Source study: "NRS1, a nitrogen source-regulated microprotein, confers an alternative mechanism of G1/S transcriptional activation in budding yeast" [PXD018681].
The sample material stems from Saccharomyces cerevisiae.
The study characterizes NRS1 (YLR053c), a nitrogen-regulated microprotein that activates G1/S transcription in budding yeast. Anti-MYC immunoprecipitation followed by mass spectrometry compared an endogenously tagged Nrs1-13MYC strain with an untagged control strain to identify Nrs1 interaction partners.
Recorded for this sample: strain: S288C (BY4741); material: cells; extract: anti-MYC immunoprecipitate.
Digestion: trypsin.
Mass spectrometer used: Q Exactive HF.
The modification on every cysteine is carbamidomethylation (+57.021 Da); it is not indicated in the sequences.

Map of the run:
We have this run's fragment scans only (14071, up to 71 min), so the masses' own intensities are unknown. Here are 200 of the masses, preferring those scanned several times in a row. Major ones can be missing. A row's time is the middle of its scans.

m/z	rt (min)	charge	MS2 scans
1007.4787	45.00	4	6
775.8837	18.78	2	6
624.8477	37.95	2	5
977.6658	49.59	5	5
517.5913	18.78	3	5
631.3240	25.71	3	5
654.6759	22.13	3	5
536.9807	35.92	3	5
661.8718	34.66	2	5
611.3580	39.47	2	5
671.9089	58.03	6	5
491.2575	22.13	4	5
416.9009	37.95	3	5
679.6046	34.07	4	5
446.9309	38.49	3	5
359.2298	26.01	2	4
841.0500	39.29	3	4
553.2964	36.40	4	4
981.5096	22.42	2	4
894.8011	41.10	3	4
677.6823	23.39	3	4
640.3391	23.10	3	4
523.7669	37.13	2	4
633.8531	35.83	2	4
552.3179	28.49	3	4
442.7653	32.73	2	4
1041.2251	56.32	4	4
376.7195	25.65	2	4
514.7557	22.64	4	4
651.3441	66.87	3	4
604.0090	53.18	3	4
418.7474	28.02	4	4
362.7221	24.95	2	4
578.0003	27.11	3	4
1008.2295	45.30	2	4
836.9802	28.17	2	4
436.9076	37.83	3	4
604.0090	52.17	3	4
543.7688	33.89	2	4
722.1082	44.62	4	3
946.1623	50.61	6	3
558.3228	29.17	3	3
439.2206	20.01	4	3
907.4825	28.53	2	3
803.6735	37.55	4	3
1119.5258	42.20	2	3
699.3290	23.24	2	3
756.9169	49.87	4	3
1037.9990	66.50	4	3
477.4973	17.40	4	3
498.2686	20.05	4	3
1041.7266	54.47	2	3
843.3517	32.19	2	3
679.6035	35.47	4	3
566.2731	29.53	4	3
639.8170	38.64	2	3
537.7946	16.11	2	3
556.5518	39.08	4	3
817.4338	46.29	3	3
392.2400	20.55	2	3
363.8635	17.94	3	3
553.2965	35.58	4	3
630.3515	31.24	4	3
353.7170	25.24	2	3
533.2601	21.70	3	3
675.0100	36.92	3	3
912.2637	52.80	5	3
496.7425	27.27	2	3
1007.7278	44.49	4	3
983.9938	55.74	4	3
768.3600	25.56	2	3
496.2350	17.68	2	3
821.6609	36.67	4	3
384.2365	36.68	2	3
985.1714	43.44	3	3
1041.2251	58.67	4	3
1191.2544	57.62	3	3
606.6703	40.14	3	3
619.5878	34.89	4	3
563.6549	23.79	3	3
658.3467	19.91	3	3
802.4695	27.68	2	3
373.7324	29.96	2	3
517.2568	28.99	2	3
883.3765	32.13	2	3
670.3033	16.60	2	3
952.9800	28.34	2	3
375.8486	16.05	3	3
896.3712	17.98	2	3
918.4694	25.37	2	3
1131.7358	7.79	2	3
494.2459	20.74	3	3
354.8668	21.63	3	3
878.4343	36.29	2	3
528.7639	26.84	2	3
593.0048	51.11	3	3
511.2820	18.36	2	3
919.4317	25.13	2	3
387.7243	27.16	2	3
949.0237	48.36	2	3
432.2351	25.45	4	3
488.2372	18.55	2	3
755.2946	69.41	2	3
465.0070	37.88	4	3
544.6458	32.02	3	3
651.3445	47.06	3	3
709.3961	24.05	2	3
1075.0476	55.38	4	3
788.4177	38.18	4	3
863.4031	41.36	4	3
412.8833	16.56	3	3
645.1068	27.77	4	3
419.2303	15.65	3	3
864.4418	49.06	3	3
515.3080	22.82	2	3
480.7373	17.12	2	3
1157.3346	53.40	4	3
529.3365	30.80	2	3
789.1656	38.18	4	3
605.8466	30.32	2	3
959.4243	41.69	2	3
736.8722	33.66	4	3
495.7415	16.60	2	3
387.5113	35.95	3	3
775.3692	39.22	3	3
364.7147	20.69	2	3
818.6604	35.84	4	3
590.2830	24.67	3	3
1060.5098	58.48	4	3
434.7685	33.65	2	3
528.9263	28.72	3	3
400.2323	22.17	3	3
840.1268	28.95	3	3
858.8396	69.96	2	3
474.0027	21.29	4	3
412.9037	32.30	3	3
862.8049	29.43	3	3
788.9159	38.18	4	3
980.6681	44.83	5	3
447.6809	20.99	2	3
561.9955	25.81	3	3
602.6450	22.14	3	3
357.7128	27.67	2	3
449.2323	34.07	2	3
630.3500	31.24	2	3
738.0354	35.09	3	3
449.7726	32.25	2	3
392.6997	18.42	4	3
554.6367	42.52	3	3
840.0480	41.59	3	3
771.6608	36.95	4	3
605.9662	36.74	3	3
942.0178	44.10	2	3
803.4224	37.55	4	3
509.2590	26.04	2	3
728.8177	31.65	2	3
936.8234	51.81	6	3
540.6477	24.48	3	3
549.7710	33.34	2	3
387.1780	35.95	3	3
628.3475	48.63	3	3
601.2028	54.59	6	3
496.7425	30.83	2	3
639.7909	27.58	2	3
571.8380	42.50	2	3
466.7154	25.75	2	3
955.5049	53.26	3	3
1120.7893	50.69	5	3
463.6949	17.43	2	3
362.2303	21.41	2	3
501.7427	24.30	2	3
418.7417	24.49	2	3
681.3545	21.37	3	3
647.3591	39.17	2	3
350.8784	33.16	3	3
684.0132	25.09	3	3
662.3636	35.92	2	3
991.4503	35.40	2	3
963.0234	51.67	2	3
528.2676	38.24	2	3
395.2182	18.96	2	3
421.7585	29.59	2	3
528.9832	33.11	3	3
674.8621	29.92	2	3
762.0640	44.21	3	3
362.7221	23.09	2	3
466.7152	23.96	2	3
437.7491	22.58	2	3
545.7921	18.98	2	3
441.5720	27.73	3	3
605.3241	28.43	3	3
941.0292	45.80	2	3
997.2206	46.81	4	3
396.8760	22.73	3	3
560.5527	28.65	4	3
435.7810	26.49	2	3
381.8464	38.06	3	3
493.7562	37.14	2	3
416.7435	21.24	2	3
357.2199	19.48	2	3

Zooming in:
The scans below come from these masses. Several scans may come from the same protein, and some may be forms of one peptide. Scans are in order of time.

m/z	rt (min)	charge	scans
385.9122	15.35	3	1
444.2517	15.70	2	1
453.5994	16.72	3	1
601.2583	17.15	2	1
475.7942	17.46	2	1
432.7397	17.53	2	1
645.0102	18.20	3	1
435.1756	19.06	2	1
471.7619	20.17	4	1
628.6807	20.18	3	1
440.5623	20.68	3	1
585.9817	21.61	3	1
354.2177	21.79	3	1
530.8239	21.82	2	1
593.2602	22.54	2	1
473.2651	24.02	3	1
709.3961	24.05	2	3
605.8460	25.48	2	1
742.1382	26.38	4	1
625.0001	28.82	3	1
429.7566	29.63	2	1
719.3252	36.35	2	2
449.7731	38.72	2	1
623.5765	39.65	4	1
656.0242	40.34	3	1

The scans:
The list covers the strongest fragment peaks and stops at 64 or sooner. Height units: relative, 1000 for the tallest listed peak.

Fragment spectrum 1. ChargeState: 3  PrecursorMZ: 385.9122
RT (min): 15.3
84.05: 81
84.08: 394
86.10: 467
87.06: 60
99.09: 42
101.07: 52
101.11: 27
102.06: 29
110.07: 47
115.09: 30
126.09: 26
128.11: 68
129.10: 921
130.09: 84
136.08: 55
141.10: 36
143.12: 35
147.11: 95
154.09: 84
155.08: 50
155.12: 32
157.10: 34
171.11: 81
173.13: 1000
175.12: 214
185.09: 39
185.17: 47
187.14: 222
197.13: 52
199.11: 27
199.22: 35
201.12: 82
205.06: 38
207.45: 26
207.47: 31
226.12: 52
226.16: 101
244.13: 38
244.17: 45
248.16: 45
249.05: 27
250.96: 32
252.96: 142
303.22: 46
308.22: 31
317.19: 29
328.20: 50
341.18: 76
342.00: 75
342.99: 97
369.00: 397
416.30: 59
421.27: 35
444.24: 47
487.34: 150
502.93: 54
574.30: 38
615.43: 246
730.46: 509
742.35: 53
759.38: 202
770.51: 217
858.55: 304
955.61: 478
Marked peaks: none made
What it could be: no peptide assigned

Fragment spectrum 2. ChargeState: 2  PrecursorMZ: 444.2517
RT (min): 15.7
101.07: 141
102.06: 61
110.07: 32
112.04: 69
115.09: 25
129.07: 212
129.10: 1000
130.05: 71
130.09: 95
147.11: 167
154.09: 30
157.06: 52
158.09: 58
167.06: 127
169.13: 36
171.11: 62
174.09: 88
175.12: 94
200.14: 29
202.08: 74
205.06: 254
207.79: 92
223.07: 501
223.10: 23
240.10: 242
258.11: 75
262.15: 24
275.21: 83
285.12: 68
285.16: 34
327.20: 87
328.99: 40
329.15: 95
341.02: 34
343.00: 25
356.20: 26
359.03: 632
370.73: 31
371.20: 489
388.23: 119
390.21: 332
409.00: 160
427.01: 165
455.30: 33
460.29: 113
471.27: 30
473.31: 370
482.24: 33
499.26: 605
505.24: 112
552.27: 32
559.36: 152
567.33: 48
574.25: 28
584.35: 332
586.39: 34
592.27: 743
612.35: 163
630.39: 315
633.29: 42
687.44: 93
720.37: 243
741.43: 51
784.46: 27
Marked peaks: 147.11: y_1+, 275.21: y_2+, 460.29: y_4+, 559.36: y_5+, 630.39: y_6+, 130.05: b_1+, 258.11: b_2+, 329.15: b_3+, 129.10: y_1-H2O+, 130.09: y_1-NH3+, 741.43: y_7-NH3+, 240.10: b_2-H2O+, 102.06: a_1+, 285.16: AVN internal, 356.20: AVNA internal, 101.07: immonium Q
What it could be:
  (+42.01)-SQAVNAKK: 0.99
From: Small ribosomal subunit protein uS19 (RPS15, Q01855)
Probable second peptide in the scan: RVDQLKSDQSR [z=3] - 175.12: y_1+, 262.15: y_2+, 371.20: b_3+, 390.21: y_3+, 499.26: b_4+, 505.24: y_4+, 592.27: y_5+, 612.35: b_5+, 720.37: y_6+

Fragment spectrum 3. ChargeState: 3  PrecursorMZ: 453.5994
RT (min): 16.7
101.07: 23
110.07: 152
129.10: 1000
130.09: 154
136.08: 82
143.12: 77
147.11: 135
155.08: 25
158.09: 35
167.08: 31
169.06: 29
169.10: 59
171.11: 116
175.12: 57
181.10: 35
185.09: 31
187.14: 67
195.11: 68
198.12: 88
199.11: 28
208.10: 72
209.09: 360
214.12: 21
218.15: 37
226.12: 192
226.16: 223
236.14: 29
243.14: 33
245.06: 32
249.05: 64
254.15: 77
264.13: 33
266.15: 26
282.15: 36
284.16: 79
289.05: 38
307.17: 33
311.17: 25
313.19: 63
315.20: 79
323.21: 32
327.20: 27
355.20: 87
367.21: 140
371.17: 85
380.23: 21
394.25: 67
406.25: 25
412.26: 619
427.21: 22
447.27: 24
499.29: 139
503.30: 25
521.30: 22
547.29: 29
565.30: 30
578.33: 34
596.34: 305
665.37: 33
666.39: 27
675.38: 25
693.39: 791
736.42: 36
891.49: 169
Marked peaks: 147.11: y_1+, 218.15: y_2+, 315.20: y_3+, 412.26: y_4+, 499.29: y_5+, 596.34: y_6+, 693.39: y_7+, 891.49: y_9+, 243.14: b_2+, 666.39: b_6+, 129.10: y_1-H2O+, 130.09: y_1-NH3+, 394.25: y_4-H2O+, 578.33: y_6-H2O+, 675.38: y_7-H2O+, 226.12: b_2-NH3+, 167.08: PS-H2O internal, 169.10: PA internal, 171.11: PT-CO internal, 181.10: PT-H2O internal, 185.09: PS internal, 195.11: PP internal, 199.11: PT internal, 226.16: KP internal, 264.13: PPS-H2O internal, 266.15: PPA internal, 282.15: PPS internal, 323.21: PKP internal, 327.20: KPT internal, 547.29: PPSPPA internal
What it could be:
  NKPKPTPPSPPAK: 0.99
From: F-actin capping regulator BSP1 (BSP1, Q06604)

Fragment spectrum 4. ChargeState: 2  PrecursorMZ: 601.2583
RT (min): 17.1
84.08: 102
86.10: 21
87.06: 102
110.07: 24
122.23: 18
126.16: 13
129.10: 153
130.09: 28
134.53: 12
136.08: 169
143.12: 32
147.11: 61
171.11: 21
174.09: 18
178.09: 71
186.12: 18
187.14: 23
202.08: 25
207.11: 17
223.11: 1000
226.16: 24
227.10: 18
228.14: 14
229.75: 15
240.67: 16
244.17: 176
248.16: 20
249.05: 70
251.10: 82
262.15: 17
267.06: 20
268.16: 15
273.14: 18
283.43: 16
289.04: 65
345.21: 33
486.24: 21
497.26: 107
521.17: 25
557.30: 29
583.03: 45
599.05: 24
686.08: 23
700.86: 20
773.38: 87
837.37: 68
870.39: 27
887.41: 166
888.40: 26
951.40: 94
Marked peaks: 147.11: y_1+, 244.17: y_2+, 345.21: y_3+, 837.37: y_7+, 951.40: y_8+, 251.10: b_2+, 129.10: y_1-H2O+, 130.09: y_1-NH3+, 226.16: y_2-H2O+, 557.30: y_5-CH4SO+, 887.41: y_8-CH4SO+, 223.11: a_2+, 174.09: NS-CO internal, 202.08: NS internal, 84.08: immonium K-NH3, 87.06: immonium N, 136.08: immonium Y
What it could be:
  SYNSEM(+15.99)ETPK: 0.99
From: F-actin capping regulator BSP1 (BSP1, Q06604)

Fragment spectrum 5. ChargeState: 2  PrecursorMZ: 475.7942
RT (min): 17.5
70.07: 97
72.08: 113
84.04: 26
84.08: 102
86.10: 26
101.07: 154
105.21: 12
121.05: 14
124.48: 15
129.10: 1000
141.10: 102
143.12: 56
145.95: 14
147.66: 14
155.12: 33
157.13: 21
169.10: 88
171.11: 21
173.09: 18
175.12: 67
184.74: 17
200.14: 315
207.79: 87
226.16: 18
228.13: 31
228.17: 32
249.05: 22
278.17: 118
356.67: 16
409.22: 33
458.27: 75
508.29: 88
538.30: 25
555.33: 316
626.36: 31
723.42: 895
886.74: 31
Marked peaks: 175.12: y_1+, 458.27: y_4+, 555.33: y_5+, 278.17: y_5++, 626.36: y_6+, 723.42: y_7+, 228.17: b_2+, 538.30: y_5-NH3+, 141.10: PA-CO internal, 169.10: PA internal, 226.16: KP internal, 70.07: immonium P, 72.08: immonium V, 84.08: immonium K-NH3
What it could be:
  VKPAPPVSR: 0.98
From: F-actin capping regulator BSP1 (BSP1, Q06604)

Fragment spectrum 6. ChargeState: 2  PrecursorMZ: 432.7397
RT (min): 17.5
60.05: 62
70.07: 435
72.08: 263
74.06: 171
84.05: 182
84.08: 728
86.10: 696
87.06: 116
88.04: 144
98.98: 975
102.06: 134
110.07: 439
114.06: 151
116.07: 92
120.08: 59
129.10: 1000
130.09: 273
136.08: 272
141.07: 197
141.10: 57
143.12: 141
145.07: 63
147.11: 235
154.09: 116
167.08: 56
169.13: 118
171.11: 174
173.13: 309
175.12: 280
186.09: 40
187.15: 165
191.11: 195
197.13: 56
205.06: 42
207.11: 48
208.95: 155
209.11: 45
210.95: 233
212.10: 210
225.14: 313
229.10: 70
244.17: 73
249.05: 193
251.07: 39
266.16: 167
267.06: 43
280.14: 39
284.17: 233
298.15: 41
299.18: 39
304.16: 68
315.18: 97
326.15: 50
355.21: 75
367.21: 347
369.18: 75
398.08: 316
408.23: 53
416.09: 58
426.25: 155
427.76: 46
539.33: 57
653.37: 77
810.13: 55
Marked peaks: 147.11: y_1+, 284.17: y_2+, 355.21: y_3+, 426.25: y_4+, 539.33: y_5+, 653.37: y_6+, 141.07: b_1+, 212.10: b_2+, 326.15: b_3+, 129.10: y_1-H2O+, 130.09: y_1-NH3+, 266.16: y_2-H2O+, 408.23: y_4-H2O+, 298.15: a_3+, 84.08: immonium K-NH3, 86.10: immonium L/I, 87.06: immonium N, 110.07: immonium H
What it could be:
  (+26.02)-NANLAAHK: 0.90
From: F-actin capping regulator BSP1 (BSP1, Q06604)

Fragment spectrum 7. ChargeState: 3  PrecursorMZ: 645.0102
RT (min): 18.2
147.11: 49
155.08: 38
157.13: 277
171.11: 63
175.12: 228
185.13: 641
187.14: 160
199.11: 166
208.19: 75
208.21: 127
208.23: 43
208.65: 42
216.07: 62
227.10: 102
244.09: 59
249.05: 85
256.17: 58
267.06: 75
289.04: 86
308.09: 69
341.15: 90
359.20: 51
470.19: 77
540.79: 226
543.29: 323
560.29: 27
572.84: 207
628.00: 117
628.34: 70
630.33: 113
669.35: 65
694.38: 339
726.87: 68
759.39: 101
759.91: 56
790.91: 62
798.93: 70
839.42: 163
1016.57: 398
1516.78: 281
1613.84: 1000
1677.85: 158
Marked peaks: 175.12: y_1+, 540.79: y_9++, 669.35: y_11++, 790.91: y_13++, 1677.85: y_14+, 839.42: y_14++, 185.13: b_2+, 256.17: b_3+, 1016.57: y_9-CH4SO+, 1613.84: y_14-CH4SO+, 157.13: a_2+, 341.15: PEN internal, 470.19: PENE internal
What it could be:
  LAAPENEKPAPVRTHM(+15.99)R: 0.85
From: Small ribosomal subunit protein uS19 (RPS15, Q01855)

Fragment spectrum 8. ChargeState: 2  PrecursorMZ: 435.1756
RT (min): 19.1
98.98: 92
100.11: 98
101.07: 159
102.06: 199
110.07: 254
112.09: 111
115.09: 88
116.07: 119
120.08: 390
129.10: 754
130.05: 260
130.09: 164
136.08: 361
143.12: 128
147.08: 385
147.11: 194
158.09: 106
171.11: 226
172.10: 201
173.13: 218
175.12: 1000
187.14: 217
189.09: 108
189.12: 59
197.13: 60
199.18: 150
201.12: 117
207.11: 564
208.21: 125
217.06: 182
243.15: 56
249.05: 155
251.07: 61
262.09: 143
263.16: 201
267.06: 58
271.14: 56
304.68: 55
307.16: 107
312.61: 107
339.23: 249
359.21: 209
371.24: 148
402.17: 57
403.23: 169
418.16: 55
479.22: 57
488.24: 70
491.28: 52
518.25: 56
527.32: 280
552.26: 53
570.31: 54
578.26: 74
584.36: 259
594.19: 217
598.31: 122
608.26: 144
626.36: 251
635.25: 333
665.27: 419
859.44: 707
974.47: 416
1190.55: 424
Marked peaks: none made
What it could be: none found

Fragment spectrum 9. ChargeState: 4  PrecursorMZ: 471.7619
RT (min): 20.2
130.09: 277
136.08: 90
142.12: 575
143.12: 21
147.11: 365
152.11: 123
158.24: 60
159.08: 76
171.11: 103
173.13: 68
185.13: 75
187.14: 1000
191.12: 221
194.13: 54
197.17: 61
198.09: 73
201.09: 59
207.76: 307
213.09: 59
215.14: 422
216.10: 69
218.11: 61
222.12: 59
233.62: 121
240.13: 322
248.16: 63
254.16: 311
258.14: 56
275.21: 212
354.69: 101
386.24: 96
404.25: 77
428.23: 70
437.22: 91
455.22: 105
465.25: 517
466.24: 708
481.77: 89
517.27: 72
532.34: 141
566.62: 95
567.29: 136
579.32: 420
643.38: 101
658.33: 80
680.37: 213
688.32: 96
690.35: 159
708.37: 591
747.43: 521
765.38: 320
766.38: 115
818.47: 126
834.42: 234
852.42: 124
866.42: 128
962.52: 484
Marked peaks: 147.11: y_1+, 275.21: y_2+, 404.25: y_3+, 532.34: y_4+, 747.43: y_6+, 818.47: y_7+, 962.52: y_9+, 481.77: y_9++, 215.14: b_2+, 680.37: b_6+, 130.09: y_1-NH3+, 386.24: y_3-H2O+, 643.38: y_5-NH3+, 187.14: a_2+, 198.09: GSA-H2O internal, 216.10: GSA internal, 579.32: PRPDL internal, 708.37: PRPDLE internal
What it could be:
  ITPRPDLEGSASQKEKK: 0.99
From: F-actin capping regulator BSP1 (BSP1, Q06604)

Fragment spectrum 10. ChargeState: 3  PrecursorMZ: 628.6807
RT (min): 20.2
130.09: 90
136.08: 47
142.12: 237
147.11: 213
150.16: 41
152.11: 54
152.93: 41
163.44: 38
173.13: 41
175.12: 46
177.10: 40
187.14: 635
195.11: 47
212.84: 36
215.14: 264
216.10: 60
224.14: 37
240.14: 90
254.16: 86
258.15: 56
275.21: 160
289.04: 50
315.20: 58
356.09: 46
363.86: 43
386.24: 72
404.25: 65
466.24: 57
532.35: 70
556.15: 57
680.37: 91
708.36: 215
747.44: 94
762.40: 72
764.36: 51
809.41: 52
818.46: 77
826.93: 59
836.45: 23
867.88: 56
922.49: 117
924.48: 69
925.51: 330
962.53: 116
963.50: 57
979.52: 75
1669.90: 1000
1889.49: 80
The same neutral mass as scan 9, at another charge and at about the same time. The peaks in common include that scan's b_6+, y_1+, y_2+, y_3+, y_4+, y_6+, y_7+ and y_9+.
Marked peaks: 147.11: y_1+, 275.21: y_2+, 404.25: y_3+, 532.35: y_4+, 747.44: y_6+, 818.46: y_7+, 962.53: y_9+, 1669.90: y_15+, 215.14: b_2+, 680.37: b_6+, 922.49: b_8+, 979.52: b_9+, 130.09: y_1-NH3+, 386.24: y_3-H2O+, 826.93: y_15-NH3++, 187.14: a_2+, 216.10: SQ internal, 240.14: KE-H2O internal, 254.16: PR internal, 258.15: KE internal, 466.24: PRPD internal, 708.36: PRPDLE internal
What it could be:
  ITPRPDLEGSASQKEKK: 0.98
From: F-actin capping regulator BSP1 (BSP1, Q06604)

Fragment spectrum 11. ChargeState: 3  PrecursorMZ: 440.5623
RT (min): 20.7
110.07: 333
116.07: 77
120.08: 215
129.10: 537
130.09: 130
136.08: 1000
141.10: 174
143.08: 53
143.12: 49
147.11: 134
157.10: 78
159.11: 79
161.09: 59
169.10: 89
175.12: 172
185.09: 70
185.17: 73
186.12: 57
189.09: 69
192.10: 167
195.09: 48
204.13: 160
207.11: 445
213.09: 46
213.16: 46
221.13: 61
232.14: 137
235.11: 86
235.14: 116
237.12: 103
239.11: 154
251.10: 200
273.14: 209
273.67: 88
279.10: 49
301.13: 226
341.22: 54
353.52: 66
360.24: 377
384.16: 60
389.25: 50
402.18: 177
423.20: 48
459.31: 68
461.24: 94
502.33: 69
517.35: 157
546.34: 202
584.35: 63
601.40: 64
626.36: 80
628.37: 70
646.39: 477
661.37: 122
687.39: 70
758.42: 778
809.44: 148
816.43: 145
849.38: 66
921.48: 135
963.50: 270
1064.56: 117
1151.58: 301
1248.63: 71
Marked peaks: 147.11: y_1+, 204.13: y_2+, 687.39: y_6+, 816.43: y_7+, 963.50: y_8+, 1064.56: y_9+, 1151.58: y_10+, 1248.63: y_11+, 169.10: b_2+, 129.10: y_1-H2O+, 130.09: y_1-NH3+, 186.12: y_2-H2O+, 141.10: a_2+, 120.08: immonium F
What it could be:
  APSTFENRNVGK: 0.99
From: Small ribosomal subunit protein eS1B (RPS1B, P23248) (or a close relative)

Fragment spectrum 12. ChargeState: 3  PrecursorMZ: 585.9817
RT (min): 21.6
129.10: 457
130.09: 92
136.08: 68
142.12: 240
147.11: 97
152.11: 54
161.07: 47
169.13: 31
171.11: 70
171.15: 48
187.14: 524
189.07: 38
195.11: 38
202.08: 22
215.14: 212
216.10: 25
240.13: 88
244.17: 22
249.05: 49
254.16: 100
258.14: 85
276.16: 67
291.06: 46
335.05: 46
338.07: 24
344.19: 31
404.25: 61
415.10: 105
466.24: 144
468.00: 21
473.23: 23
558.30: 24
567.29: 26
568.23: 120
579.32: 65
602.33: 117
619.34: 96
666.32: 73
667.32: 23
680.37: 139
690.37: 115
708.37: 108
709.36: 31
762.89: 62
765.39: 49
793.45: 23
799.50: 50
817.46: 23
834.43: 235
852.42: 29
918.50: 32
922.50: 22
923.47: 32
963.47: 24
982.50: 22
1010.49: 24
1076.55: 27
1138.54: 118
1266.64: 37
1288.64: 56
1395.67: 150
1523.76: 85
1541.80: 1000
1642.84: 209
Compared with scan 9, this peptide measures about 128.10 Da lighter. The peaks in common include that scan's b_2+, b_6+ and y_1+. Shifted by that mass: that scan's y_3+ to 276.16 (y_2+ here), y_4+ to 404.25 (y_3+ here), y_6+ to 619.34 (y_5+ here), y_7+ to 690.37 (y_6+ here), y_9+ to 834.43 (y_8+ here).
Marked peaks: 147.11: y_1+, 276.16: y_2+, 404.25: y_3+, 619.34: y_5+, 690.37: y_6+, 834.43: y_8+, 963.47: y_9+, 1076.55: y_10+, 1288.64: y_12+, 1541.80: y_14+, 1642.84: y_15+, 215.14: b_2+, 680.37: b_6+, 793.45: b_7+, 922.50: b_8+, 129.10: y_1-H2O+, 130.09: y_1-NH3+, 258.14: y_2-H2O+, 473.23: y_9-H2O++, 1523.76: y_14-H2O+, 762.89: y_14-NH3++, 187.14: a_2+, 216.10: SQ internal, 254.16: PR internal, 344.19: SQK internal, 466.24: PRPD internal, 579.32: PRPDL internal, 708.37: PRPDLE internal
What it could be:
  ITPRPDLEGSASQKEK: 0.99
From: F-actin capping regulator BSP1 (BSP1, Q06604)

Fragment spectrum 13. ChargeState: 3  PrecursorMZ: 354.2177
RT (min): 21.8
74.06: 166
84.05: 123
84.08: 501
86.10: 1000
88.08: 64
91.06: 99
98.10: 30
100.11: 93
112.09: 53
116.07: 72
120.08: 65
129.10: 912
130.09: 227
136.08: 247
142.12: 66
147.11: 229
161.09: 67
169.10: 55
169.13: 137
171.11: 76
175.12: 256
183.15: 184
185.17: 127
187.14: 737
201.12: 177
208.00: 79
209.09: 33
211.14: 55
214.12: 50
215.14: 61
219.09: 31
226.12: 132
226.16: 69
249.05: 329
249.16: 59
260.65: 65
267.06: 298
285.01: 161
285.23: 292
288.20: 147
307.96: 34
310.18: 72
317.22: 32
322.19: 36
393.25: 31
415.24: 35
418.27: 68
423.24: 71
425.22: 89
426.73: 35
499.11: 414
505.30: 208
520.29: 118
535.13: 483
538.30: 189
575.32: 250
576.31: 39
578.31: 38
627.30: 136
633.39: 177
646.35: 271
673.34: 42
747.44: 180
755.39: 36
Marked peaks: 147.11: y_1+, 74.06: y_1++, 317.22: y_3+, 418.27: y_4+, 505.30: y_5+, 633.39: y_6+, 747.44: y_7+, 215.14: b_2+, 322.19: b_6++, 129.10: y_1-H2O+, 130.09: y_1-NH3+, 201.12: y_4-NH3++, 415.24: y_8-NH3++, 187.14: a_2+, 84.08: immonium K-NH3, 86.10: immonium L/I
What it could be:
  TLVNKSTGLK: 0.99
From: Small ribosomal subunit protein eS1B (RPS1B, P23248) (or a close relative)

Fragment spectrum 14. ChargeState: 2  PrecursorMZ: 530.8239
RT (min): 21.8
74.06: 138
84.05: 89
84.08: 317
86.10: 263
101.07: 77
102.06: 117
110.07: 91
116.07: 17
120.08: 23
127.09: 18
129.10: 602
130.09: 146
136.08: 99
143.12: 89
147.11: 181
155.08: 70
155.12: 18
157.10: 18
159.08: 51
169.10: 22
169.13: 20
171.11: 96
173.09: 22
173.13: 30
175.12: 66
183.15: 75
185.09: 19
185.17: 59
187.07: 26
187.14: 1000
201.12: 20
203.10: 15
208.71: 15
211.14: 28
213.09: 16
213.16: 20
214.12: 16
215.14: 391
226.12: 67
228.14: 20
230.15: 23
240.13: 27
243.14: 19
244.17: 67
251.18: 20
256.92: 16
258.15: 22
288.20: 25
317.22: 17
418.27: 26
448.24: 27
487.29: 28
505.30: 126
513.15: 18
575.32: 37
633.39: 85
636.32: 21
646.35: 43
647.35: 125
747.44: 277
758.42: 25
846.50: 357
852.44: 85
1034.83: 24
Same neutral mass as scan 13, at another charge and at about the same time. The peaks in common include scan 13's b_2+, y_1+, y_3+, y_4+, y_5+, y_6+ and y_7+.
Marked peaks: 147.11: y_1+, 317.22: y_3+, 418.27: y_4+, 505.30: y_5+, 633.39: y_6+, 747.44: y_7+, 846.50: y_8+, 215.14: b_2+, 129.10: y_1-H2O+, 130.09: y_1-NH3+, 487.29: y_5-H2O+, 74.06: a_1+, 187.14: a_2+, 143.12: GL-CO internal, 159.08: TG internal, 171.11: GL internal, 185.17: LV-CO internal, 213.16: LV internal, 214.12: VN internal, 243.14: NK internal, 84.08: immonium K-NH3, 86.10: immonium L/I
What it could be:
  TLVNKSTGLK: 0.99
From: Small ribosomal subunit protein eS1B (RPS1B, P23248) (or a close relative)

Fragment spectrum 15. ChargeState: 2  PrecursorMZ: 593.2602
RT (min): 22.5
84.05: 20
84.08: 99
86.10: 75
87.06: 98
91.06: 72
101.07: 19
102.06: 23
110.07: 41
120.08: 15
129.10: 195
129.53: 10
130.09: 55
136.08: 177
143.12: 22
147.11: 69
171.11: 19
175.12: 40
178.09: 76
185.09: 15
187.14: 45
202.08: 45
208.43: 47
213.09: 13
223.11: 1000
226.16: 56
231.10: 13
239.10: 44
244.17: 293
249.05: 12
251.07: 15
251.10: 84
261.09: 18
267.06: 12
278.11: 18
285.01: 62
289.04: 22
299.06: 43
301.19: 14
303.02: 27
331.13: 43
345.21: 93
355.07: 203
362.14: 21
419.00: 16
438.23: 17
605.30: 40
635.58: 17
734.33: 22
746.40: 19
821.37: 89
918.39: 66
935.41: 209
Relative to scan 4, the neutral mass is about 16.00 Da lighter. Recurring here: scan 4's b_2+, y_1+, y_2+ and y_3+. Shifted by that mass: scan 4's y_7+ to 821.37, y_8+ to 935.41.
Marked peaks: 147.11: y_1+, 244.17: y_2+, 345.21: y_3+, 605.30: y_5+, 734.33: y_6+, 821.37: y_7+, 935.41: y_8+, 251.10: b_2+, 129.10: y_1-H2O+, 130.09: y_1-NH3+, 226.16: y_2-H2O+, 918.39: y_8-NH3+, 223.11: a_2+, 202.08: NS internal, 213.09: ET-H2O internal, 231.10: ET internal, 261.09: EM internal, 278.11: YN internal, 331.13: NSE internal, 362.14: MET internal, 84.05: immonium E-H2O, 84.08: immonium K-NH3, 87.06: immonium N, 102.06: immonium E, 136.08: immonium Y
What it could be:
  SYNSEMETPK: 0.99
From: F-actin capping regulator BSP1 (BSP1, Q06604)

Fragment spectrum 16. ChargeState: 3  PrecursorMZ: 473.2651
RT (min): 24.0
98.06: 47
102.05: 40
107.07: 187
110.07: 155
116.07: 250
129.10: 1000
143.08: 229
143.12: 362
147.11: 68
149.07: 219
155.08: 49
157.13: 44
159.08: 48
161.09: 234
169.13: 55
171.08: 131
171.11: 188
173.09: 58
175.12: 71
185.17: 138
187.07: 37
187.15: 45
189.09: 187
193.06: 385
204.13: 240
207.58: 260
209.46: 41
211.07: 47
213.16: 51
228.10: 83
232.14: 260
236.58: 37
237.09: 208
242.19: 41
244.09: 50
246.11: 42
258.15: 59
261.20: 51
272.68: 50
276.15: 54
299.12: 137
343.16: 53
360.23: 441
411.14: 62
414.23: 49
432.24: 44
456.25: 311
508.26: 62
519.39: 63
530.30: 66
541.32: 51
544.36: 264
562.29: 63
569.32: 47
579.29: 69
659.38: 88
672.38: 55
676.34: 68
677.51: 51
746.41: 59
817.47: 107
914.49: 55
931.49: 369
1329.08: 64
Marked peaks: 175.12: y_1+, 232.14: y_2+, 360.23: y_3+, 544.36: y_5+, 272.68: y_5++, 659.38: y_6+, 746.41: y_7+, 817.47: y_8+, 931.49: y_9+, 530.30: y_10++, 189.09: b_2+, 246.11: b_3+, 672.38: b_7+, 171.08: b_2-H2O+, 228.10: b_3-H2O+, 161.09: a_2+
What it could be:
  STGLKNASDALKGR: 0.99
From: Small ribosomal subunit protein eS1B (RPS1B, P23248)

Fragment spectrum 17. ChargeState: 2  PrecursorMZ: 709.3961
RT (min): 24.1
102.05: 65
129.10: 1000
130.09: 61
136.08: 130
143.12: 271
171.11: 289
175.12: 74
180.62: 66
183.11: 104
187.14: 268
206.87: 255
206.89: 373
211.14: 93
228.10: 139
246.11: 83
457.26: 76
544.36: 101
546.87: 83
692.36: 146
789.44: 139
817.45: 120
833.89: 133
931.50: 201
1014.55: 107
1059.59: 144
Same neutral mass as scan 16, in a different charge state and at about the same time. Recurring here: that scan's b_3+, y_1+, y_5+, y_8+ and y_9+.
Marked peaks: 175.12: y_1+, 544.36: y_5+, 817.45: y_8+, 931.50: y_9+, 1059.59: y_10+, 246.11: b_3+, 228.10: b_3-H2O+
What it could be:
  STGLKNASDALKGR: 0.90
From: Small ribosomal subunit protein eS1B (RPS1B, P23248)

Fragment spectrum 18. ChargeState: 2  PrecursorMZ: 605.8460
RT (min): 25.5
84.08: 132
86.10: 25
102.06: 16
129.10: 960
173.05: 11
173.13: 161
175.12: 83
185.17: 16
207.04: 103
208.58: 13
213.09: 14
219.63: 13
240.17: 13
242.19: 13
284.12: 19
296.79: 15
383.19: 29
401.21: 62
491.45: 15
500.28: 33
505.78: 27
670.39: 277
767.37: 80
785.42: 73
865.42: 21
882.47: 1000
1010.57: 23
Marked peaks: 175.12: y_1+, 401.21: y_3+, 500.28: y_4+, 670.39: y_6+, 785.42: y_7+, 882.47: y_8+, 1010.57: y_9+, 505.78: y_9++, 173.13: a_2+, 213.09: PD internal, 242.19: IK internal, 284.12: PDA internal, 383.19: PDAV internal, 84.08: immonium K-NH3, 86.10: immonium L/I, 102.06: immonium E
What it could be:
  SIKPDAVVPER: 0.99
From: F-actin capping regulator BSP1 (BSP1, Q06604)

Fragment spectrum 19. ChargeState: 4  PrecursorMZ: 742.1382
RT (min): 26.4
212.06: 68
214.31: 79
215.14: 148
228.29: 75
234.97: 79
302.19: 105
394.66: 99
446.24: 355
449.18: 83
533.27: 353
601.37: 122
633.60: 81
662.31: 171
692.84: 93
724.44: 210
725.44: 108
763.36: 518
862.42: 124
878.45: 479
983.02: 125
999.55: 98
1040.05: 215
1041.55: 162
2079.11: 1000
Marked peaks: 446.24: y_4+, 533.27: y_5+, 662.31: y_6+, 763.36: y_7+, 862.42: y_8+, 878.45: y_16++, 2079.11: y_19+, 1040.05: y_19++, 215.14: b_2+, 692.84: y_13-NH3++, 983.02: y_18-NH3++
What it could be:
  ITDGNEEKPLLPTRPNKAEVTESPSSR: 0.90
From: F-actin capping regulator BSP1 (BSP1, Q06604)

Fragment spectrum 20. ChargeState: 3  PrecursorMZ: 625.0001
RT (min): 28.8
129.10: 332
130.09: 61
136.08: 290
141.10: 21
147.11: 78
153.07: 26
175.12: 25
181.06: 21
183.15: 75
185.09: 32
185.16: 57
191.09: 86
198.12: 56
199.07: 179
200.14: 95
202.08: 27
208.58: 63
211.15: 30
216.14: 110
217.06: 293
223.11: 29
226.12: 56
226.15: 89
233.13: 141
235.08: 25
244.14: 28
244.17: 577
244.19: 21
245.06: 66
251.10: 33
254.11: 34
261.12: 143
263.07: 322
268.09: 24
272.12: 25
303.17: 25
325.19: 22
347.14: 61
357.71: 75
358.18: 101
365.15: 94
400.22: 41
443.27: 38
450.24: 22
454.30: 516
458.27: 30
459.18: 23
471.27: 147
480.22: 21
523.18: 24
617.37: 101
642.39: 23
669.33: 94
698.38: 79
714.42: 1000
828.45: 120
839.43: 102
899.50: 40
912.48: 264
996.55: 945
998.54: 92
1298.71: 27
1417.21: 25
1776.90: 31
Marked peaks: 175.12: y_1+, 458.27: y_4+, 642.39: y_6+, 828.45: y_8+, 899.50: y_9+, 996.55: y_10+, 1298.71: y_13+, 698.38: y_14++, 251.10: b_2+, 365.15: b_3+, 347.14: b_3-H2O+, 223.11: a_2+, 226.12: PAG internal, 254.11: PSS-H2O internal, 272.12: PSS internal, 303.17: SSK internal, 325.19: NIP internal, 400.22: PSSK internal, 136.08: immonium Y
What it could be:
  YSNIPSSKPAGEALSPVR: 0.99
From: F-actin capping regulator BSP1 (BSP1, Q06604)

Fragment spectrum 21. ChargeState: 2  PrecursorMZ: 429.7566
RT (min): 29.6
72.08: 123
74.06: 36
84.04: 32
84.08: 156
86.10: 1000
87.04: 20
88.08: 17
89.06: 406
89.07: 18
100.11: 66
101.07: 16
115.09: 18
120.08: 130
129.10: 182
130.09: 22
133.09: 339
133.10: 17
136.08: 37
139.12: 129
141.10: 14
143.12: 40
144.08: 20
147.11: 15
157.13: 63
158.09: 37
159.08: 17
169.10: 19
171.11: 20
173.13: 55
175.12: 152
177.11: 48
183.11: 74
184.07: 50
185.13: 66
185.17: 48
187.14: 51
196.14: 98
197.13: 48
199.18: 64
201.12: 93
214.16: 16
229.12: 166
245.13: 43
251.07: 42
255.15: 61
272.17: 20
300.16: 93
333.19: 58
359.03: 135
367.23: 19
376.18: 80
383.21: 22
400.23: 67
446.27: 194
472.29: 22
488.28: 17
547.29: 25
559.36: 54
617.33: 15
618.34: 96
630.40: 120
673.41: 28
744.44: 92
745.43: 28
Marked peaks: 175.12: y_1+, 333.19: y_3+, 446.27: y_4+, 559.36: y_5+, 630.40: y_6+, 745.43: y_7+, 229.12: b_2+, 300.16: b_3+, 158.09: y_1-NH3+, 245.13: y_2-NH3+, 201.12: a_2+, 86.10: immonium L/I
What it could be:
  LDAIIASR: 0.99
From: F-actin capping regulator BSP1 (BSP1, Q06604)

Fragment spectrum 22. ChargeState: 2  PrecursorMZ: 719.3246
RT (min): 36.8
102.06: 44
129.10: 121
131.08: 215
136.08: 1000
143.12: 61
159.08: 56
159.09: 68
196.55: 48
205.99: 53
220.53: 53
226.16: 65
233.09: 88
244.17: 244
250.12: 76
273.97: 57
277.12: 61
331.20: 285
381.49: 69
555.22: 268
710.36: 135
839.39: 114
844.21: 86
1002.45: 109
Marked peaks: 244.17: y_2+, 331.20: y_3+, 710.36: y_6+, 839.39: y_7+, 1002.45: y_8+, 159.08: b_2+, 129.10: y_1-H2O+, 226.16: y_2-H2O+, 131.08: a_2+, 233.09: MT internal, 102.06: immonium E, 136.08: immonium Y
What it could be:
  SAYNYEMTFSPK: 0.99
From: F-actin capping regulator BSP1 (BSP1, Q06604)

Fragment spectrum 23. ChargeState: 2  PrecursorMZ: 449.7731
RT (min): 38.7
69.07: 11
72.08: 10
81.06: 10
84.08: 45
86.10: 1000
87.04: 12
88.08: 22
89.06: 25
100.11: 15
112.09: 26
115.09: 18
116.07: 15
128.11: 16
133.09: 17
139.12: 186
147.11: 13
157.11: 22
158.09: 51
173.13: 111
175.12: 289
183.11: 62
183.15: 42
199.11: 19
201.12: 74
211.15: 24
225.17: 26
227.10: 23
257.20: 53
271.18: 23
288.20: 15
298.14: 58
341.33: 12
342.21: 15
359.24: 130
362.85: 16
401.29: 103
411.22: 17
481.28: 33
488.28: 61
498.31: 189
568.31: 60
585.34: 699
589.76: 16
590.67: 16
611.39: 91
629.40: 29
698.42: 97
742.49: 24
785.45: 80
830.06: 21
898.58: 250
Marked peaks: 175.12: y_1+, 288.20: y_2+, 359.24: y_3+, 488.28: y_4+, 585.34: y_5+, 698.42: y_6+, 785.45: y_7+, 201.12: b_2+, 157.11: y_1-H2O+, 158.09: y_1-NH3+, 271.18: y_2-NH3+, 342.21: y_3-NH3+, 568.31: y_5-NH3+, 183.11: b_2-H2O+, 173.13: a_2+, 183.15: LP-CO internal, 199.11: PE-CO internal, 211.15: LP internal, 227.10: PE internal, 298.14: PEA internal, 411.22: LPEA internal, 86.10: immonium L/I, 112.09: immonium R-NH3
What it could be:
  ISLPEALR: 0.99
From: F-actin capping regulator BSP1 (BSP1, Q06604)

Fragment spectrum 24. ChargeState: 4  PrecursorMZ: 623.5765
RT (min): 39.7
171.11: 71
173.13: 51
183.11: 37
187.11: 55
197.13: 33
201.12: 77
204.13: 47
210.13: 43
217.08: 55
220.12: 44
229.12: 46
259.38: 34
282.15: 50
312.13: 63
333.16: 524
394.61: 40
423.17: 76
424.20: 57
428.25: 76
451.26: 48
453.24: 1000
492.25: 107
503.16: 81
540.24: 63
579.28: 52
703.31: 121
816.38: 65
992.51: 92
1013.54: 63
Marked peaks: 492.25: y_4+, 579.28: y_5+, 312.13: b_3+, 540.24: b_5+, 703.31: b_6+, 428.25: y_4-CH4SO+
What it could be:
  SSHIDYLDSIQLKPTTLSPTM(+15.99)K: 0.90
From: F-actin capping regulator BSP1 (BSP1, Q06604)

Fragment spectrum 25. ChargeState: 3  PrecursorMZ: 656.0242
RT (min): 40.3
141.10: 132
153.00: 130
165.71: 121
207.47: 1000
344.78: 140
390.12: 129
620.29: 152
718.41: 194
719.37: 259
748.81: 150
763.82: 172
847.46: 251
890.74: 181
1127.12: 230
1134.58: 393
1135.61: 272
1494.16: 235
Marked peaks: 718.41: y_6+, 847.46: y_7+, 1134.58: y_10+, 719.37: b_7+
What it could be:
  STKPASFLSSLEDNKLTK: 0.60
From: F-actin capping regulator BSP1 (BSP1, Q06604), if the peptide is right

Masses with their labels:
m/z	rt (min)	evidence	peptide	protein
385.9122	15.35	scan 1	unlabelled	-
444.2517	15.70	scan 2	(+42.01)-SQAVNAKK	RPS15
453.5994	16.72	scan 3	NKPKPTPPSPPAK	BSP1
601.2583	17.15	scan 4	SYNSEM(+15.99)ETPK	BSP1
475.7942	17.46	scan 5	VKPAPPVSR	BSP1
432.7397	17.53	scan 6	(+26.02)-NANLAAHK	BSP1
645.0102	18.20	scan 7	LAAPENEKPAPVRTHM(+15.99)R	RPS15
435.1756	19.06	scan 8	unlabelled	-
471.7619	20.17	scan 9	ITPRPDLEGSASQKEKK	BSP1
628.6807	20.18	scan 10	ITPRPDLEGSASQKEKK	BSP1
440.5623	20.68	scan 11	APSTFENRNVGK	RPS1B (or a close relative)
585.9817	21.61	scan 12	ITPRPDLEGSASQKEK	BSP1
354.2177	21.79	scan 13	TLVNKSTGLK	RPS1B (or a close relative)
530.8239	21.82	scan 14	TLVNKSTGLK	RPS1B (or a close relative)
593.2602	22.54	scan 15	SYNSEMETPK	BSP1
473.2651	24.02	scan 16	STGLKNASDALKGR	RPS1B
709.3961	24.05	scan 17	STGLKNASDALKGR	RPS1B
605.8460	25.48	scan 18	SIKPDAVVPER	BSP1
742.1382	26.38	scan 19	ITDGNEEKPLLPTRPNKAEVTESPSSR	BSP1
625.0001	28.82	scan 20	YSNIPSSKPAGEALSPVR	BSP1
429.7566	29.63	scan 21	LDAIIASR	BSP1
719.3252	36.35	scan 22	SAYNYEMTFSPK	BSP1
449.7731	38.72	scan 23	ISLPEALR	BSP1
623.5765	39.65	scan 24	SSHIDYLDSIQLKPTTLSPTM(+15.99)K	BSP1
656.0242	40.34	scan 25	STKPASFLSSLEDNKLTK (uncertain)	BSP1, if the peptide is right

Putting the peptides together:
- Scans 2 and 7: 2 peptides of Small ribosomal subunit protein uS19 (RPS15, Q01855). These scans cover residues 2-9 and 65-81 of its 142 residues.
- Scans 3, 4, 5, 6, 9, 10, 12, 15, 18, 19, 20, 21, 22, 23 and 24: 13 peptides of F-actin capping regulator BSP1 (BSP1, Q06604). These scans cover residues 25-42, 70-81, 95-111, 198-244, 265-274, 279-313, 347-354, 479-486 and 512-519 of its 576 residues. Scan 25 may belong here too.
- Scans 11, 13, 14, 16 and 17: 3 peptides of Small ribosomal subunit protein eS1B (RPS1B, P23248). These scans cover residues 34-64 of its 255 residues. 2 of the peptides could also come from a close relative.